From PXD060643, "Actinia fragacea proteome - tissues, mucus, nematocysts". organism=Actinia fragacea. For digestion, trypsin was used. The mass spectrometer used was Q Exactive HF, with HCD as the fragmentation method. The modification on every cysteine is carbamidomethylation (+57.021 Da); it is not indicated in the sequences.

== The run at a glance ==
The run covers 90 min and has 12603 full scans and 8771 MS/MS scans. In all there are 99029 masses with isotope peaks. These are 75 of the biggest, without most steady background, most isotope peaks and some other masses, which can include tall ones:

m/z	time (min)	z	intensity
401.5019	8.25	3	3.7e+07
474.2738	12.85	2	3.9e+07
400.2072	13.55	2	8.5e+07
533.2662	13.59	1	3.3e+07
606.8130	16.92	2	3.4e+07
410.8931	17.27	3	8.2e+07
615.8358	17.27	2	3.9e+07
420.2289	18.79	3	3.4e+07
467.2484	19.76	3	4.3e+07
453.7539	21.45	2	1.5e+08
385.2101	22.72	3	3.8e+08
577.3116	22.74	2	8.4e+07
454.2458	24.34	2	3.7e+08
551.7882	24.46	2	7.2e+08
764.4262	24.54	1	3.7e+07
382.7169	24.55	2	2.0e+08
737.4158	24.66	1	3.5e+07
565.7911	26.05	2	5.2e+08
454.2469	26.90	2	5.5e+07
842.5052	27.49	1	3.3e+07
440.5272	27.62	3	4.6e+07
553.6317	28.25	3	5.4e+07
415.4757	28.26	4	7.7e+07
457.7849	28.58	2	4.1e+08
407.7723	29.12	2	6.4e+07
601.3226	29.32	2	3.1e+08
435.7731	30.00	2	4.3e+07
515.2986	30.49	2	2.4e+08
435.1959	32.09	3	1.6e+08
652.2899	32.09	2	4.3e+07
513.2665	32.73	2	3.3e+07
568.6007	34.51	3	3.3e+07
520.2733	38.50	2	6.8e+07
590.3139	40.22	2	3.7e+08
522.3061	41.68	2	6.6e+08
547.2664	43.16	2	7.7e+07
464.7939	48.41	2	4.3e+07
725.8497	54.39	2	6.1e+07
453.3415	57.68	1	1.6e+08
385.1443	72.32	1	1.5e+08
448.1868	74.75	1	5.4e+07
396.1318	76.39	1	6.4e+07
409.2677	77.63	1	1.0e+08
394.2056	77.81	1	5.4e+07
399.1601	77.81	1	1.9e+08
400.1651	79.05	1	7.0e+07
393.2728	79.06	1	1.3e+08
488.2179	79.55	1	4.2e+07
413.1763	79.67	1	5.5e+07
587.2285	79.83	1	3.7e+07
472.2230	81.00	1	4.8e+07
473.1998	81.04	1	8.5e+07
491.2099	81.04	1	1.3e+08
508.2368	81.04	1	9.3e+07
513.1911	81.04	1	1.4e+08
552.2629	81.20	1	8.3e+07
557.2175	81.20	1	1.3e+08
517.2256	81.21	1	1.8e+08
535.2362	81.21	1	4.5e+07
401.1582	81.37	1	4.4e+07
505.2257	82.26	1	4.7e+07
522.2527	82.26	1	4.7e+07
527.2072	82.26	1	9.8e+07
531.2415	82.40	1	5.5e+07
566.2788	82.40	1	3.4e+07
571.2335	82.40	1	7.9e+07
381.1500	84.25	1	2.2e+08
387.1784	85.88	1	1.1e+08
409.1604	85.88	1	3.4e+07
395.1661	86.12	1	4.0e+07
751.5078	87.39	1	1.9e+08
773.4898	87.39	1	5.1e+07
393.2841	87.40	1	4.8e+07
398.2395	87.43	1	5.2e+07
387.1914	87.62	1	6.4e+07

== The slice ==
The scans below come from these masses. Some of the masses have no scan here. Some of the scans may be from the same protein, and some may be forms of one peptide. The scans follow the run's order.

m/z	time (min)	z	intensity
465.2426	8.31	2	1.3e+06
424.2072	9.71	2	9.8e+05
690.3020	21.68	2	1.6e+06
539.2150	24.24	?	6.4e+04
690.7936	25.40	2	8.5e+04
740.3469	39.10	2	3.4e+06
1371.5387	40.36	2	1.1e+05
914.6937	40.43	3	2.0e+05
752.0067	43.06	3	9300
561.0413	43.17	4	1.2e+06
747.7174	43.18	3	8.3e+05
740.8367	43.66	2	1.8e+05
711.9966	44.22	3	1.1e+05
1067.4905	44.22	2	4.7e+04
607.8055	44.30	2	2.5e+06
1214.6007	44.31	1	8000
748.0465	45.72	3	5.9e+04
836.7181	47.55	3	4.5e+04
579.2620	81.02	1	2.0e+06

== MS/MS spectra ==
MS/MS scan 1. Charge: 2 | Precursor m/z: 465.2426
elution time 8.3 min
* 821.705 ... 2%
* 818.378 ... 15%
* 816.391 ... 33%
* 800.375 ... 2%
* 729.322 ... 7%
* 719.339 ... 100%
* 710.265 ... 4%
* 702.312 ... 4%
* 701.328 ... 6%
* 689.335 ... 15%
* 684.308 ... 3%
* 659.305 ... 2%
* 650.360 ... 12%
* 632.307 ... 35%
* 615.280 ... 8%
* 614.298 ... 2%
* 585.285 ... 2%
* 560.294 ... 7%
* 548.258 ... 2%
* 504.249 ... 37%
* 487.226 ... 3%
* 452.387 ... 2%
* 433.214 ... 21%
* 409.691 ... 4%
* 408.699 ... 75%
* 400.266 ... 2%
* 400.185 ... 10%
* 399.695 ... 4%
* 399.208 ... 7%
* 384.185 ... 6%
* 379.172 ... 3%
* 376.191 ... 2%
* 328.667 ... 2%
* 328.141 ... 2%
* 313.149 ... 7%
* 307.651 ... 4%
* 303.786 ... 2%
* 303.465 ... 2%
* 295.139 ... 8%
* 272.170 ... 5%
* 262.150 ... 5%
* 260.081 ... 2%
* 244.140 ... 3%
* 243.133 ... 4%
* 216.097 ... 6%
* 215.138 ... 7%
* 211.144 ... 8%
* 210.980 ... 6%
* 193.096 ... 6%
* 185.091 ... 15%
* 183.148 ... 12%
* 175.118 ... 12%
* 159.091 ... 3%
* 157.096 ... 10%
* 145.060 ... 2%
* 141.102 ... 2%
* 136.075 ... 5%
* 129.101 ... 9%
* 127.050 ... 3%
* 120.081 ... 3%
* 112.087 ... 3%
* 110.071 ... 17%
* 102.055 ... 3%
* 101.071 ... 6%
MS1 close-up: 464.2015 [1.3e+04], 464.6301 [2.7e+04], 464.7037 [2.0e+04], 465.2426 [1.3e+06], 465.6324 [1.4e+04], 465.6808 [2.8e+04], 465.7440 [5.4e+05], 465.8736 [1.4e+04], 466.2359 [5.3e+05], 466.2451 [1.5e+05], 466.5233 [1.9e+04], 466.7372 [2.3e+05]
Fragment matches:
y1	175.12
y2	262.15
y3	376.19
y4	433.21
y5	504.25
y6	632.31
y7	719.34
y8	816.39
y8^2	408.70
b2	211.14
y2-H2O	244.14
y5-NH3	487.23
y6-H2O	614.30
y6-NH3	615.28
y6-H2O^2	307.65
y7-H2O	701.33
y7-NH3	702.31
y8-H2O^2	399.70
y8-NH3^2	400.19
a2	183.15
internal-PS-CO	157.10
internal-PS	185.09
internal-SQ	216.10
internal-PSQ-H2O	295.14
internal-PSQ	313.15
internal-PSQA	384.19
Q immonium	101.07
R-NH3 immonium	112.09
Match: IPSQAGNSR
Estimated confidence: 0.99
Close rivals: none in contention
Protein: a variant or close relative of LOW QUALITY PROTEIN: scavenger receptor cysteine-rich domain superfamily protein-like (LOC116287676, A0A6P8H440, Actinia tenebrosa)

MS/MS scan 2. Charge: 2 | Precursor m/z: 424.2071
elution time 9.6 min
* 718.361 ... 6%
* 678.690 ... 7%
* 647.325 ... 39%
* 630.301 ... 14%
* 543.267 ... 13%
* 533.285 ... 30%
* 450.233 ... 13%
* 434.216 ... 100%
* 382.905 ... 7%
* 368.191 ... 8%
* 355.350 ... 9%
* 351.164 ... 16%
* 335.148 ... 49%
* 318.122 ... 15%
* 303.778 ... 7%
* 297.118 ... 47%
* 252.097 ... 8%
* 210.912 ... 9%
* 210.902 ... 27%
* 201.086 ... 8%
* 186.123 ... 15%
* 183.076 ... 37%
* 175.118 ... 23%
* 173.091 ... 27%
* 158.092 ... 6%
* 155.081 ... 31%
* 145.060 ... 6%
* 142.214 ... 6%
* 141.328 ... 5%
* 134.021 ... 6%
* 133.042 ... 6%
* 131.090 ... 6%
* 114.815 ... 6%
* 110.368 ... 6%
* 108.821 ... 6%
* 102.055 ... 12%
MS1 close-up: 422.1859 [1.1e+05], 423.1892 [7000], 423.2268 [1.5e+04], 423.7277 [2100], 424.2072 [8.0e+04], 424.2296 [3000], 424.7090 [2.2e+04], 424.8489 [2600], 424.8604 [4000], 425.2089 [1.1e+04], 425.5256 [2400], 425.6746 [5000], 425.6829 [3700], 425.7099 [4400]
Fragment matches:
y1	175.12
y2	335.15
y3	434.22
y4	533.29
y5	647.33
y6	718.36
b2	201.09
y1-NH3	158.09
y2-NH3	318.12
y5-NH3	630.30
b2-H2O	183.08
b3-H2O	297.12
a1	102.06
a2	173.09
C(cam) immonium	133.04
Match: EANVVCR
Estimated confidence: 0.99
Close rivals: none in contention
Protein: LOW QUALITY PROTEIN: scavenger receptor cysteine-rich domain superfamily protein-like (LOC116287676, A0A6P8H440, Actinia tenebrosa)

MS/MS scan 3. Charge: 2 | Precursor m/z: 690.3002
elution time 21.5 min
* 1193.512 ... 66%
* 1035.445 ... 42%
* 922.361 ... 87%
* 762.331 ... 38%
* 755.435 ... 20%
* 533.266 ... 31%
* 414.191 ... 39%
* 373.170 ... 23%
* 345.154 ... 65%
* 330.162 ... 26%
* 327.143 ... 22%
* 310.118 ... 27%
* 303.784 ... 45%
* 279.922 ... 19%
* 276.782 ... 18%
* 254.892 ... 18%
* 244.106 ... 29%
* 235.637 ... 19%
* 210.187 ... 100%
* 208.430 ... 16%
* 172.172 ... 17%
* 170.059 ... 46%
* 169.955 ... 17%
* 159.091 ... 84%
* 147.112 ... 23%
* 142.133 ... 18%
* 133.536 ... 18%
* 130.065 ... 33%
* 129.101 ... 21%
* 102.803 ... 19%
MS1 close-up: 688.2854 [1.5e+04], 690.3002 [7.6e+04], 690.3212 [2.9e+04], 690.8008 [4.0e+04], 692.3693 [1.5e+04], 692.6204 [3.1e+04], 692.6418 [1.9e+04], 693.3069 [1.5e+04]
Fragment matches:
y1	147.11
y5	533.27
y7	762.33
y8	922.36
y9	1035.45
y11	1193.51
b2	244.11
b3	345.15
y1-H2O	129.10
b3-H2O	327.14
W immonium	159.09
Match: WGTICNDGNSQK
Estimated confidence: 0.99
Close rivals: none in contention
Protein: a variant or close relative of LOW QUALITY PROTEIN: scavenger receptor cysteine-rich domain superfamily protein-like (LOC116287676, A0A6P8H440, Actinia tenebrosa)

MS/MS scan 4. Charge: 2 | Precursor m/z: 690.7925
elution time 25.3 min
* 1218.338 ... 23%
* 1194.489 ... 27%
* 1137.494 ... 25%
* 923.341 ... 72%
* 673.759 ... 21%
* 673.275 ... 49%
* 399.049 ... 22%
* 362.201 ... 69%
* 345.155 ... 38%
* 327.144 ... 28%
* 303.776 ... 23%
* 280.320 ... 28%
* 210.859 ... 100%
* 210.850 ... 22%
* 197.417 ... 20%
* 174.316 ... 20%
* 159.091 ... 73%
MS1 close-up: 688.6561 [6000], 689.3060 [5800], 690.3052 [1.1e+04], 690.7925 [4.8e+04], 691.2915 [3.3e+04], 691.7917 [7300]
Compared with scan 3, this peptide measures about 0.98 Da heavier. Recurring here: that scan's b3. Moved by the same mass: that scan's y8 to 923.34, y11 to 1194.49.
Fragment matches:
y3	362.20
y8	923.34
y10	1137.49
y11	1194.49
b3	345.16
b3-H2O	327.14
W immonium	159.09
Match: WGTICNDGN(deam)SQK
Estimated confidence: 0.70
Close rivals: WGTICN(deam)DGNSQK, probability 0.10; anything else, probability 0.20
The fragments leave the site open.
Protein: a variant or close relative of LOW QUALITY PROTEIN: scavenger receptor cysteine-rich domain superfamily protein-like (LOC116287676, A0A6P8H440, Actinia tenebrosa), if the peptide is right

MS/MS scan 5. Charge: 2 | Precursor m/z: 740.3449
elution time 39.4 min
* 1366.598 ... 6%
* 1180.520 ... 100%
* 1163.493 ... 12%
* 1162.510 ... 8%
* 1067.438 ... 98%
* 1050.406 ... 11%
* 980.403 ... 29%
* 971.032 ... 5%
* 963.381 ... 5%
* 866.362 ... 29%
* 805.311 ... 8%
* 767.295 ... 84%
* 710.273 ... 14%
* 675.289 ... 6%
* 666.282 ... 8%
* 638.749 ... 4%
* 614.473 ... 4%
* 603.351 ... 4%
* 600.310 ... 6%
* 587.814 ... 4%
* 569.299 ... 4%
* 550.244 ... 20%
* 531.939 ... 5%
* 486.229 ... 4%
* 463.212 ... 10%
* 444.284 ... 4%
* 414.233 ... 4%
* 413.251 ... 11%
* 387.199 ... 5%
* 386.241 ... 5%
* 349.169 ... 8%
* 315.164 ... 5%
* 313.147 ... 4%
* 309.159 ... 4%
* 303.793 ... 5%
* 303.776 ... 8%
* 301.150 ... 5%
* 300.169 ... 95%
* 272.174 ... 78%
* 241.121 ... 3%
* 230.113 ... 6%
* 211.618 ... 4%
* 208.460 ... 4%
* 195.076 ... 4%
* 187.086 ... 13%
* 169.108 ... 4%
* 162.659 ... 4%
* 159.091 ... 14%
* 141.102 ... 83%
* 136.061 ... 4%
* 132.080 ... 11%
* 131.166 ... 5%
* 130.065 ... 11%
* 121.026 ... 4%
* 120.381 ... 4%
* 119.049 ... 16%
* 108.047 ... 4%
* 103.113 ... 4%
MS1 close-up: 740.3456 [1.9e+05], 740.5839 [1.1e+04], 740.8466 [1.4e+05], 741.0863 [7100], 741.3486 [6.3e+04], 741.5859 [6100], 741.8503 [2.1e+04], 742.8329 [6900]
Fragment matches:
y3	349.17
y4	463.21
y5	550.24
y6	710.27
y7	767.30
y8	866.36
y9	980.40
y10	1067.44
y11	1180.52
y12	1366.60
b2	300.17
b3	413.25
y9-NH3	963.38
y10-NH3	1050.41
y11-H2O	1162.51
y11-NH3	1163.49
y12-NH3^2	675.29
a2	272.17
internal-SNV	301.15
internal-LSN	315.16
internal-WLS	387.20
internal-LSNV	414.23
W immonium	159.09
Match: IWLSNVGCSNSDK
Estimated confidence: 0.99
Close rivals: none in contention
Protein: a variant or close relative of LOW QUALITY PROTEIN: scavenger receptor cysteine-rich domain superfamily protein-like (LOC116287676, A0A6P8H440, Actinia tenebrosa)

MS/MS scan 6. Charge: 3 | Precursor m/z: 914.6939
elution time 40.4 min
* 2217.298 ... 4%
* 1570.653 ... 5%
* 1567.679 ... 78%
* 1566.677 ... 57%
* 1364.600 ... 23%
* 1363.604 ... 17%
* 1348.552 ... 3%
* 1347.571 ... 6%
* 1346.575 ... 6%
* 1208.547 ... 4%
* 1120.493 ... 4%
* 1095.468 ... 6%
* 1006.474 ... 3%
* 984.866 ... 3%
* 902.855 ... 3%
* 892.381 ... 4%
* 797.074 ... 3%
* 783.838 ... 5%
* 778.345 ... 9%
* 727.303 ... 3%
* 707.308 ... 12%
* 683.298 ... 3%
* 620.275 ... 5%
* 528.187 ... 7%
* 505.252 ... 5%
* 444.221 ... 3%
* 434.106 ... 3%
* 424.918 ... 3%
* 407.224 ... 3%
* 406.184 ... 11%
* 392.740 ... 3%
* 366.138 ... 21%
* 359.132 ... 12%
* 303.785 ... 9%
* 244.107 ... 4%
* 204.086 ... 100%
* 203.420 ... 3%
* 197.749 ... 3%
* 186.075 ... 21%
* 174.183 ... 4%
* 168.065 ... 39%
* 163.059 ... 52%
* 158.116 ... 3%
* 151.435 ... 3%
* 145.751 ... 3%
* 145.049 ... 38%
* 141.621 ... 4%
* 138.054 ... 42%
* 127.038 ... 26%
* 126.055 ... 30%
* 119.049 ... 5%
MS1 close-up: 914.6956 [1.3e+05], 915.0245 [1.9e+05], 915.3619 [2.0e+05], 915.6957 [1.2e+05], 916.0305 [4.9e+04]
Fragment matches:
y3	406.18
y4	505.25
y5	620.28
y6	707.31
y7	778.35
y8	892.38
y10	1120.49
b2	244.11
b3	359.13
b7-NH3	727.30
HexNAc fragment	138.05
HexNAc-2H2O	168.07
HexNAc-H2O	186.08
HexNAc	204.09
HexHexNAc	366.14
Hex2HexNAc	528.19
Y1^2	783.84
Y0	1363.60
Y1	1566.68
Y0 iso1	1364.60
Y1 iso1	1567.68
Match: GWDIN(HexNAc2Hex6)ASDVACR
Estimated confidence: 0.90
Close rivals: none in contention
Protein: LOW QUALITY PROTEIN: scavenger receptor cysteine-rich domain superfamily protein-like (LOC116287676, A0A6P8H440, Actinia tenebrosa)

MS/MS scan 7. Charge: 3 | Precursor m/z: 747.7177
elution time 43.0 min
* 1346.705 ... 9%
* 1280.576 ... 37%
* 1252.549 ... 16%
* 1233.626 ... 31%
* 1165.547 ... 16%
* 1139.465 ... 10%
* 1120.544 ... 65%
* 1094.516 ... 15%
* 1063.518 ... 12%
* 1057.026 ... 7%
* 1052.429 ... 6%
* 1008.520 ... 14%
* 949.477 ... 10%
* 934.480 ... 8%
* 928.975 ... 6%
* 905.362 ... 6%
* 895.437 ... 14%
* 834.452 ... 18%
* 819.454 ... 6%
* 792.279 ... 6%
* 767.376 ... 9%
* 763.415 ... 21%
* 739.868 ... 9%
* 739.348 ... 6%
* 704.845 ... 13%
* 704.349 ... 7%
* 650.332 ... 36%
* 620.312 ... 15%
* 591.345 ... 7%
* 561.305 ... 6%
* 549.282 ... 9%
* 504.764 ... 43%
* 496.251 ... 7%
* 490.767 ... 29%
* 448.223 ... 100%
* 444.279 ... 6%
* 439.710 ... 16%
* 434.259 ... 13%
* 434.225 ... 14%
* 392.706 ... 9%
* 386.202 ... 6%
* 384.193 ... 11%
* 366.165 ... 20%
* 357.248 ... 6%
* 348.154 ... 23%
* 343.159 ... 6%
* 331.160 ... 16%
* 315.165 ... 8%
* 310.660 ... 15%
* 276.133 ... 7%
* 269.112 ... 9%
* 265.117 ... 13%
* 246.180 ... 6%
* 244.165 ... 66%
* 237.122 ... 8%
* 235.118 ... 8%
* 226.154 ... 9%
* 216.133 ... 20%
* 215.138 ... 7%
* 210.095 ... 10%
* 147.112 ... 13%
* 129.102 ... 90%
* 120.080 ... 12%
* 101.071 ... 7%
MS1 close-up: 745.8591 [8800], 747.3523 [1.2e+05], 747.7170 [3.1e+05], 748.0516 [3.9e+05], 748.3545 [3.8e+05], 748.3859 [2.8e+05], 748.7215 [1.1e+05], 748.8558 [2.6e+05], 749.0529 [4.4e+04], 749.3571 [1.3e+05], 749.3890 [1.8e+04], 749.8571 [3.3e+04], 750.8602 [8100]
Fragment matches:
y1	147.11
y2	246.18
y4	434.26
y5	549.28
y6	650.33
y7	763.42
y8	834.45
y9	949.48
y10	1063.52
y11	1120.54
y12	1233.63
y13	1346.71
y20^2	1057.03
b3	315.17
b4	386.20
b6	620.31
b6^2	310.66
b7	767.38
b7^2	384.19
b8	895.44
b8^2	448.22
b9	1008.52
b9^2	504.76
b10^2	561.31
b13^2	704.35
b14^2	739.87
y1-H2O	129.10
b8-NH3^2	439.71
b9-NH3^2	496.25
internal-IT	215.14
internal-PH	235.12
internal-FQ	276.13
Q immonium	101.07
F immonium	120.08
Match: KADAPHFQIIGNDAITDSTVK
Estimated confidence: 0.99
Close rivals: none in contention
Protein: a variant or close relative of LOW QUALITY PROTEIN: scavenger receptor cysteine-rich domain superfamily protein-like (LOC116287676, A0A6P8H440, Actinia tenebrosa)

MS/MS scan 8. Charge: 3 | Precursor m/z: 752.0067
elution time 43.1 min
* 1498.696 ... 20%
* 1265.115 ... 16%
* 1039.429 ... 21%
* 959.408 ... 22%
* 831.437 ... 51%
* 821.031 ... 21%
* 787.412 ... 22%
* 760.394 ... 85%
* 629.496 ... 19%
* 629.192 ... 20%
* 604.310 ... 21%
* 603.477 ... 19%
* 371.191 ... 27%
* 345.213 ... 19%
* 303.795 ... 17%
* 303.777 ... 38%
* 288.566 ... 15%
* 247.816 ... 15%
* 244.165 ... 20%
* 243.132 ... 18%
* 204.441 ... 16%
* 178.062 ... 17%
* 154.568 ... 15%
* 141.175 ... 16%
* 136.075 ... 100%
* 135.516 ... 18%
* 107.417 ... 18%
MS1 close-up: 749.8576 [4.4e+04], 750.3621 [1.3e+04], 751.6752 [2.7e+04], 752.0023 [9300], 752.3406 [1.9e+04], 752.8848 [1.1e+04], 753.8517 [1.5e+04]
Fragment matches:
y2	244.17
y3	345.21
y5	604.31
y7	760.39
y8	831.44
b2	243.13
b3	371.19
Y immonium	136.08
Match: LEQVNTCEGDNYAGVVCTPK
Estimated confidence: 0.90
Close rivals: none in contention
Protein: a variant or close relative of LOW QUALITY PROTEIN: scavenger receptor cysteine-rich domain superfamily protein-like (LOC116287676, A0A6P8H440, Actinia tenebrosa)

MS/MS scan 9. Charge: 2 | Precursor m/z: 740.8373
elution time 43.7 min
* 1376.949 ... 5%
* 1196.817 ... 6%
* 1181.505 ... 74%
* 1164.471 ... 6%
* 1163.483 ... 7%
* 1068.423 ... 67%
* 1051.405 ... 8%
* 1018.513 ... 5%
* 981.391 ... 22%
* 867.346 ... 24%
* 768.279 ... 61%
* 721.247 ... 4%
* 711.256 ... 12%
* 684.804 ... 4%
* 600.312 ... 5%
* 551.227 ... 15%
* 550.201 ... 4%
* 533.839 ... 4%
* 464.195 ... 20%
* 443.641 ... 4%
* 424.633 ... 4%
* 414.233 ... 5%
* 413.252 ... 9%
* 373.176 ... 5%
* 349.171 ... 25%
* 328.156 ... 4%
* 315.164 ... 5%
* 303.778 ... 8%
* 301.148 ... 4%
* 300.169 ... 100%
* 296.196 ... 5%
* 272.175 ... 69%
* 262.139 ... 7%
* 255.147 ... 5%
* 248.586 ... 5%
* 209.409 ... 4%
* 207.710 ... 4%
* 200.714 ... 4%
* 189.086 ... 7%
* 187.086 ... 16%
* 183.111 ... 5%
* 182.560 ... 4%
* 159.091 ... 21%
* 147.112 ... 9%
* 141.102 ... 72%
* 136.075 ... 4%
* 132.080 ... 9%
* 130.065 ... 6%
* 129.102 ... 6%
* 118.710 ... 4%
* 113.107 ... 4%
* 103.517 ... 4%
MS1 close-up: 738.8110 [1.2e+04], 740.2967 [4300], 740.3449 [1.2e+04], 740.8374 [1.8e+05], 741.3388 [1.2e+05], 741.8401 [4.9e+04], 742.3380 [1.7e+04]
Relative to scan 5, this peptide measures about 0.98 Da heavier. Shared peaks include that scan's b2, b3 and y3. Shifted by that mass: scan 5's y4 to 464.20, y5 to 551.23, y6 to 711.26, y7 to 768.28, y8 to 867.35.
Fragment matches:
y1	147.11
y2	262.14
y3	349.17
y4	464.20
y5	551.23
y6	711.26
y7	768.28
y8	867.35
y9	981.39
y10	1068.42
y11	1181.51
b2	300.17
b3	413.25
y1-H2O	129.10
y10-NH3	1051.41
y11-NH3	1164.47
a2	272.18
internal-SNV	301.15
internal-LSN	315.16
internal-LSNV	414.23
W immonium	159.09
Match: IWLSNVGCSN(deam)SDK
Estimated confidence: 0.99
Close rivals: none in contention
Protein: a variant or close relative of LOW QUALITY PROTEIN: scavenger receptor cysteine-rich domain superfamily protein-like (LOC116287676, A0A6P8H440, Actinia tenebrosa)

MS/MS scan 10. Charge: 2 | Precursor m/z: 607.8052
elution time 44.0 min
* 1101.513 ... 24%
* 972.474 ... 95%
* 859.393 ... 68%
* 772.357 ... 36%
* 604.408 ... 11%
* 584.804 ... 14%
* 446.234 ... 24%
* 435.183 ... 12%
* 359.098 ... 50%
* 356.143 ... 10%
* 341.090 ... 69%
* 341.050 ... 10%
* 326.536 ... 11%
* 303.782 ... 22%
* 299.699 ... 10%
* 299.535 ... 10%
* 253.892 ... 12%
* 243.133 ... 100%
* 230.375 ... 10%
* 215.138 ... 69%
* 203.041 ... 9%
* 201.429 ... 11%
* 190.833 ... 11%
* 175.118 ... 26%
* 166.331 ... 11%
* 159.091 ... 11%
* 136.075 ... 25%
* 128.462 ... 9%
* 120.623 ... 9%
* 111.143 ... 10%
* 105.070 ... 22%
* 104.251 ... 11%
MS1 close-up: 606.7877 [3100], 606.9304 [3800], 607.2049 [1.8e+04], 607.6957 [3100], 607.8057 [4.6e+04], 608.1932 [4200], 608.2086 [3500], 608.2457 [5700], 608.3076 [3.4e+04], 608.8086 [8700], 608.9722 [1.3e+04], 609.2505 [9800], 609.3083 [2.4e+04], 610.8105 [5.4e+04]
Fragment matches:
y1	175.12
y4	446.23
y6	772.36
y7	859.39
y8	972.47
y9	1101.51
b2	243.13
a2	215.14
internal-YGVN(deam)	435.18
Y immonium	136.08
Match: IEISYYGVN(deam)R
Estimated confidence: 0.95
Close rivals: none in contention
Protein: LOW QUALITY PROTEIN: scavenger receptor cysteine-rich domain superfamily protein-like (LOC116287676, A0A6P8H440, Actinia tenebrosa)

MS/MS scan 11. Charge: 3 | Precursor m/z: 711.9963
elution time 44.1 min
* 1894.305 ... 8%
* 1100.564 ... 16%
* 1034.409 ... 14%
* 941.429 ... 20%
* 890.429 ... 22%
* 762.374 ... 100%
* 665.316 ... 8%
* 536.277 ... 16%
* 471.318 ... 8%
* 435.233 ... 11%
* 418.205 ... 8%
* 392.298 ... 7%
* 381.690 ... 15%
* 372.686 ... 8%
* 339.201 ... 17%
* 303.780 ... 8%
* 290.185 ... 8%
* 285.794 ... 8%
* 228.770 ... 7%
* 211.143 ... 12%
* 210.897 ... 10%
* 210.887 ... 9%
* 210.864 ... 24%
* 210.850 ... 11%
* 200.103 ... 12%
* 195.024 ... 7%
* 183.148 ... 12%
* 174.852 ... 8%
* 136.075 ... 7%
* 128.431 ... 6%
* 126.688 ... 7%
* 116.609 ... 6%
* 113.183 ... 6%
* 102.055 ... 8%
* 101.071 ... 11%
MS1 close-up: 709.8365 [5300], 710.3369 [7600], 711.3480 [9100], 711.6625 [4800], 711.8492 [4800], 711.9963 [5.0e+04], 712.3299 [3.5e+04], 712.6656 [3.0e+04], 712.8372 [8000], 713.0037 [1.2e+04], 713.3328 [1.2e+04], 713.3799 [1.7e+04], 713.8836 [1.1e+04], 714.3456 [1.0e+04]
Fragment matches:
y3	435.23
y4	536.28
y5	665.32
y6	762.37
y6^2	381.69
y7	890.43
y9	1100.56
b2	200.10
b10	1034.41
y3-NH3	418.21
y6-H2O^2	372.69
internal-PL-CO	183.15
internal-PL	211.14
internal-PLQ	339.20
Q immonium	101.07
E immonium	102.06
Y immonium	136.08
Match: AQGNDGFTNEPLQPETPYR
Estimated confidence: 0.90
Close rivals: none in contention
Protein: a variant or close relative of LOW QUALITY PROTEIN: scavenger receptor cysteine-rich domain superfamily protein-like (LOC116287676, A0A6P8H440, Actinia tenebrosa)

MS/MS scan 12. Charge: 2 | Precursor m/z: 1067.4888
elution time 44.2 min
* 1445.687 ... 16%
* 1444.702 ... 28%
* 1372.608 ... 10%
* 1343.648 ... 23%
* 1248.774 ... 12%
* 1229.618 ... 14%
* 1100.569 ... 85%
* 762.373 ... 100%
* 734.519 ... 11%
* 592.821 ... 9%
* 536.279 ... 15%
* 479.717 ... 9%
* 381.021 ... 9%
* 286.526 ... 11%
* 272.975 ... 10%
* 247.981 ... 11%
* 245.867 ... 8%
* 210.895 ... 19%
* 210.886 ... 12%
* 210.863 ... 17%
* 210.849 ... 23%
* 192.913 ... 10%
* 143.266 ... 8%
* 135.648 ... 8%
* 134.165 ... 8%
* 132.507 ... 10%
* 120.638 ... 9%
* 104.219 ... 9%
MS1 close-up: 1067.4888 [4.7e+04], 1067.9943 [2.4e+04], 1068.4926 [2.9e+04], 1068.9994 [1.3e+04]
Same neutral mass as scan 11, at another charge and at about the same time. Recurring here: scan 11's y4, y6 and y9.
Fragment matches:
y4	536.28
y6	762.37
y9	1100.57
y10	1229.62
y11	1343.65
y12	1444.70
b13	1372.61
Match: AQGNDGFTNEPLQPETPYR
Estimated confidence: 0.90
Close rivals: none in contention
Protein: a variant or close relative of LOW QUALITY PROTEIN: scavenger receptor cysteine-rich domain superfamily protein-like (LOC116287676, A0A6P8H440, Actinia tenebrosa)

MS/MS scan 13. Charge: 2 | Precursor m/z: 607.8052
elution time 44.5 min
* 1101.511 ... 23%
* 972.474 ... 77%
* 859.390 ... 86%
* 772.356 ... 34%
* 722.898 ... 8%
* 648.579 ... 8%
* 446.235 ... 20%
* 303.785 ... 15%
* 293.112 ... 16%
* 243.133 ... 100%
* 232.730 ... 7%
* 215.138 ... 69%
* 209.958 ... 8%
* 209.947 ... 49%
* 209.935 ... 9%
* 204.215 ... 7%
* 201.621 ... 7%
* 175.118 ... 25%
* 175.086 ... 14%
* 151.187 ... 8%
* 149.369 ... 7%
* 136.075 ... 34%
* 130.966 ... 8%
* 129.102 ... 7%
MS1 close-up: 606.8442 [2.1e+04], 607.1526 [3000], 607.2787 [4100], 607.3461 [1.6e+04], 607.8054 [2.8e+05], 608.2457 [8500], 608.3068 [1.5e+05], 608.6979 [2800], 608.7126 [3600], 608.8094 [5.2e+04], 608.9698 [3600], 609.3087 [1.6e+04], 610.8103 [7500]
Same precursor as scan 10. Shared peaks include scan 10's b2, y1, y4, y6, y7, y8 and y9.
Fragment matches:
y1	175.12
y4	446.24
y6	772.36
y7	859.39
y8	972.47
y9	1101.51
b2	243.13
a2	215.14
Y immonium	136.08
Match: IEISYYGVN(deam)R
Estimated confidence: 0.95
Close rivals: none in contention
Protein: LOW QUALITY PROTEIN: scavenger receptor cysteine-rich domain superfamily protein-like (LOC116287676, A0A6P8H440, Actinia tenebrosa)

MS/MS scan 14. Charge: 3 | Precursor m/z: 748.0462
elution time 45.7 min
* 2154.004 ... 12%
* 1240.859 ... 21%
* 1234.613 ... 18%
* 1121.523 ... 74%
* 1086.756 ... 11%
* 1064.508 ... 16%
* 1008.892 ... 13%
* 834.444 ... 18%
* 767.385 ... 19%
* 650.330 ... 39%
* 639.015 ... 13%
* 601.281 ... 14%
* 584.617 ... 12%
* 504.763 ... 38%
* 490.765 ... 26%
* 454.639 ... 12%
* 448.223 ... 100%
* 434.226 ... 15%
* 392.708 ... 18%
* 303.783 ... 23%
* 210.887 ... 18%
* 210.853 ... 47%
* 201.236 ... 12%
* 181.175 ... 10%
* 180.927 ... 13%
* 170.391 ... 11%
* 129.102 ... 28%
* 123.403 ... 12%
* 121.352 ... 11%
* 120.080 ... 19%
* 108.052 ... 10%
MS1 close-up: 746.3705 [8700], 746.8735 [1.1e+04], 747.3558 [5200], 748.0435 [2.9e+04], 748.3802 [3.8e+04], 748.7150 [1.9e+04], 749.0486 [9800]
Relative to scan 7, this peptide measures about 0.99 Da heavier. Shared peaks include scan 7's b7, b8^2, b9^2, y6 and y8. Moved by the same mass: that scan's y10 to 1064.51, y11 to 1121.52, y12 to 1234.61.
Fragment matches:
y6	650.33
y8	834.44
y10	1064.51
y11	1121.52
y12	1234.61
b7	767.39
b8^2	448.22
b9^2	504.76
y1-H2O	129.10
F immonium	120.08
Match: KADAPHFQIIGN(deam)DAITDSTVK
Estimated confidence: 0.85
Close rivals: anything else, probability 0.15
Protein: a variant or close relative of LOW QUALITY PROTEIN: scavenger receptor cysteine-rich domain superfamily protein-like (LOC116287676, A0A6P8H440, Actinia tenebrosa)

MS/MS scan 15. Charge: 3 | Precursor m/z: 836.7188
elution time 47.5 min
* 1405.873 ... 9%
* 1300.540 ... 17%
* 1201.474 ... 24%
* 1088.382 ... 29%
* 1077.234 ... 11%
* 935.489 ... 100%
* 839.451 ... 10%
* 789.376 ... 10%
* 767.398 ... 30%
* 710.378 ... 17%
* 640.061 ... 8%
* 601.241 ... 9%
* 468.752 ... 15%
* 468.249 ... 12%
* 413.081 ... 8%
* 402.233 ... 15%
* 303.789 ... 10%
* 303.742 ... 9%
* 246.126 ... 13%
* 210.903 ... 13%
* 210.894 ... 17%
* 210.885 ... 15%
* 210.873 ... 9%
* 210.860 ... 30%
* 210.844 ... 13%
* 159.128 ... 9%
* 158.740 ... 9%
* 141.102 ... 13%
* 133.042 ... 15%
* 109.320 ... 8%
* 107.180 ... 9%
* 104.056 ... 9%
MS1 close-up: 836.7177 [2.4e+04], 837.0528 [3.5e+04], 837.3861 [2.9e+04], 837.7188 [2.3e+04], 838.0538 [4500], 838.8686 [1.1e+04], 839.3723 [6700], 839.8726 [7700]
Fragment matches:
y4	402.23
y7	710.38
y8	767.40
y10	935.49
y10^2	468.25
b10	1088.38
b11	1201.47
b11^2	601.24
b12	1300.54
C(cam) immonium	133.04
Match: STCDHSN(deam)DIGLVCLPAGPPNPSAK
Estimated confidence: 0.75
Close rivals: anything else, probability 0.25
Protein: LOW QUALITY PROTEIN: scavenger receptor cysteine-rich domain superfamily protein-like (LOC116287676, A0A6P8H440, Actinia tenebrosa), if the peptide is right

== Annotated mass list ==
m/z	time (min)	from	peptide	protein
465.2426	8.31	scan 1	IPSQAGNSR	a variant or close relative of LOW QUALITY PROTEIN: scavenger receptor cysteine-rich domain superfamily protein-like (A0A6P8H440)
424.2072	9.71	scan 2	EANVVCR	LOW QUALITY PROTEIN: scavenger receptor cysteine-rich domain superfamily protein-like (A0A6P8H440)
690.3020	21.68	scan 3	WGTICNDGNSQK	a variant or close relative of LOW QUALITY PROTEIN: scavenger receptor cysteine-rich domain superfamily protein-like (A0A6P8H440)
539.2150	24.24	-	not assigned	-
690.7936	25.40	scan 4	WGTICNDGN(deam)SQK (uncertain)	a variant or close relative of LOW QUALITY PROTEIN: scavenger receptor cysteine-rich domain superfamily protein-like (A0A6P8H440), if the peptide is right
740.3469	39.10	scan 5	IWLSNVGCSNSDK	a variant or close relative of LOW QUALITY PROTEIN: scavenger receptor cysteine-rich domain superfamily protein-like (A0A6P8H440)
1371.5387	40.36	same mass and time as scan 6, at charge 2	GWDIN(HexNAc2Hex6)ASDVACR	LOW QUALITY PROTEIN: scavenger receptor cysteine-rich domain superfamily protein-like (A0A6P8H440)
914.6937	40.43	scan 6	GWDIN(HexNAc2Hex6)ASDVACR	LOW QUALITY PROTEIN: scavenger receptor cysteine-rich domain superfamily protein-like (A0A6P8H440)
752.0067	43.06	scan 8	LEQVNTCEGDNYAGVVCTPK	a variant or close relative of LOW QUALITY PROTEIN: scavenger receptor cysteine-rich domain superfamily protein-like (A0A6P8H440)
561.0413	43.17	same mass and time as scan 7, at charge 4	KADAPHFQIIGNDAITDSTVK	a variant or close relative of LOW QUALITY PROTEIN: scavenger receptor cysteine-rich domain superfamily protein-like (A0A6P8H440)
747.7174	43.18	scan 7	KADAPHFQIIGNDAITDSTVK	a variant or close relative of LOW QUALITY PROTEIN: scavenger receptor cysteine-rich domain superfamily protein-like (A0A6P8H440)
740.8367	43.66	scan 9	IWLSNVGCSN(deam)SDK	a variant or close relative of LOW QUALITY PROTEIN: scavenger receptor cysteine-rich domain superfamily protein-like (A0A6P8H440)
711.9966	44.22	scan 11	AQGNDGFTNEPLQPETPYR	a variant or close relative of LOW QUALITY PROTEIN: scavenger receptor cysteine-rich domain superfamily protein-like (A0A6P8H440)
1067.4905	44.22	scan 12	AQGNDGFTNEPLQPETPYR	a variant or close relative of LOW QUALITY PROTEIN: scavenger receptor cysteine-rich domain superfamily protein-like (A0A6P8H440)
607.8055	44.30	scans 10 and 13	IEISYYGVN(deam)R	LOW QUALITY PROTEIN: scavenger receptor cysteine-rich domain superfamily protein-like (A0A6P8H440)
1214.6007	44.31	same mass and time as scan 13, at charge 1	IEISYYGVN(deam)R	LOW QUALITY PROTEIN: scavenger receptor cysteine-rich domain superfamily protein-like (A0A6P8H440)
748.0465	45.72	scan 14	KADAPHFQIIGN(deam)DAITDSTVK	a variant or close relative of LOW QUALITY PROTEIN: scavenger receptor cysteine-rich domain superfamily protein-like (A0A6P8H440)
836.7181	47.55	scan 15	STCDHSN(deam)DIGLVCLPAGPPNPSAK (uncertain)	LOW QUALITY PROTEIN: scavenger receptor cysteine-rich domain superfamily protein-like (A0A6P8H440), if the peptide is right
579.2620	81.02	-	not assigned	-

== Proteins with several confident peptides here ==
- Scans 1, 2, 3, 5, 6, 7, 8, 9, 10, 11, 12, 13 and 14: 9 peptides of LOW QUALITY PROTEIN: scavenger receptor cysteine-rich domain superfamily protein-like (LOC116287676, A0A6P8H440, Actinia tenebrosa) or of its close relatives. Scans 4 and 15 may belong here too.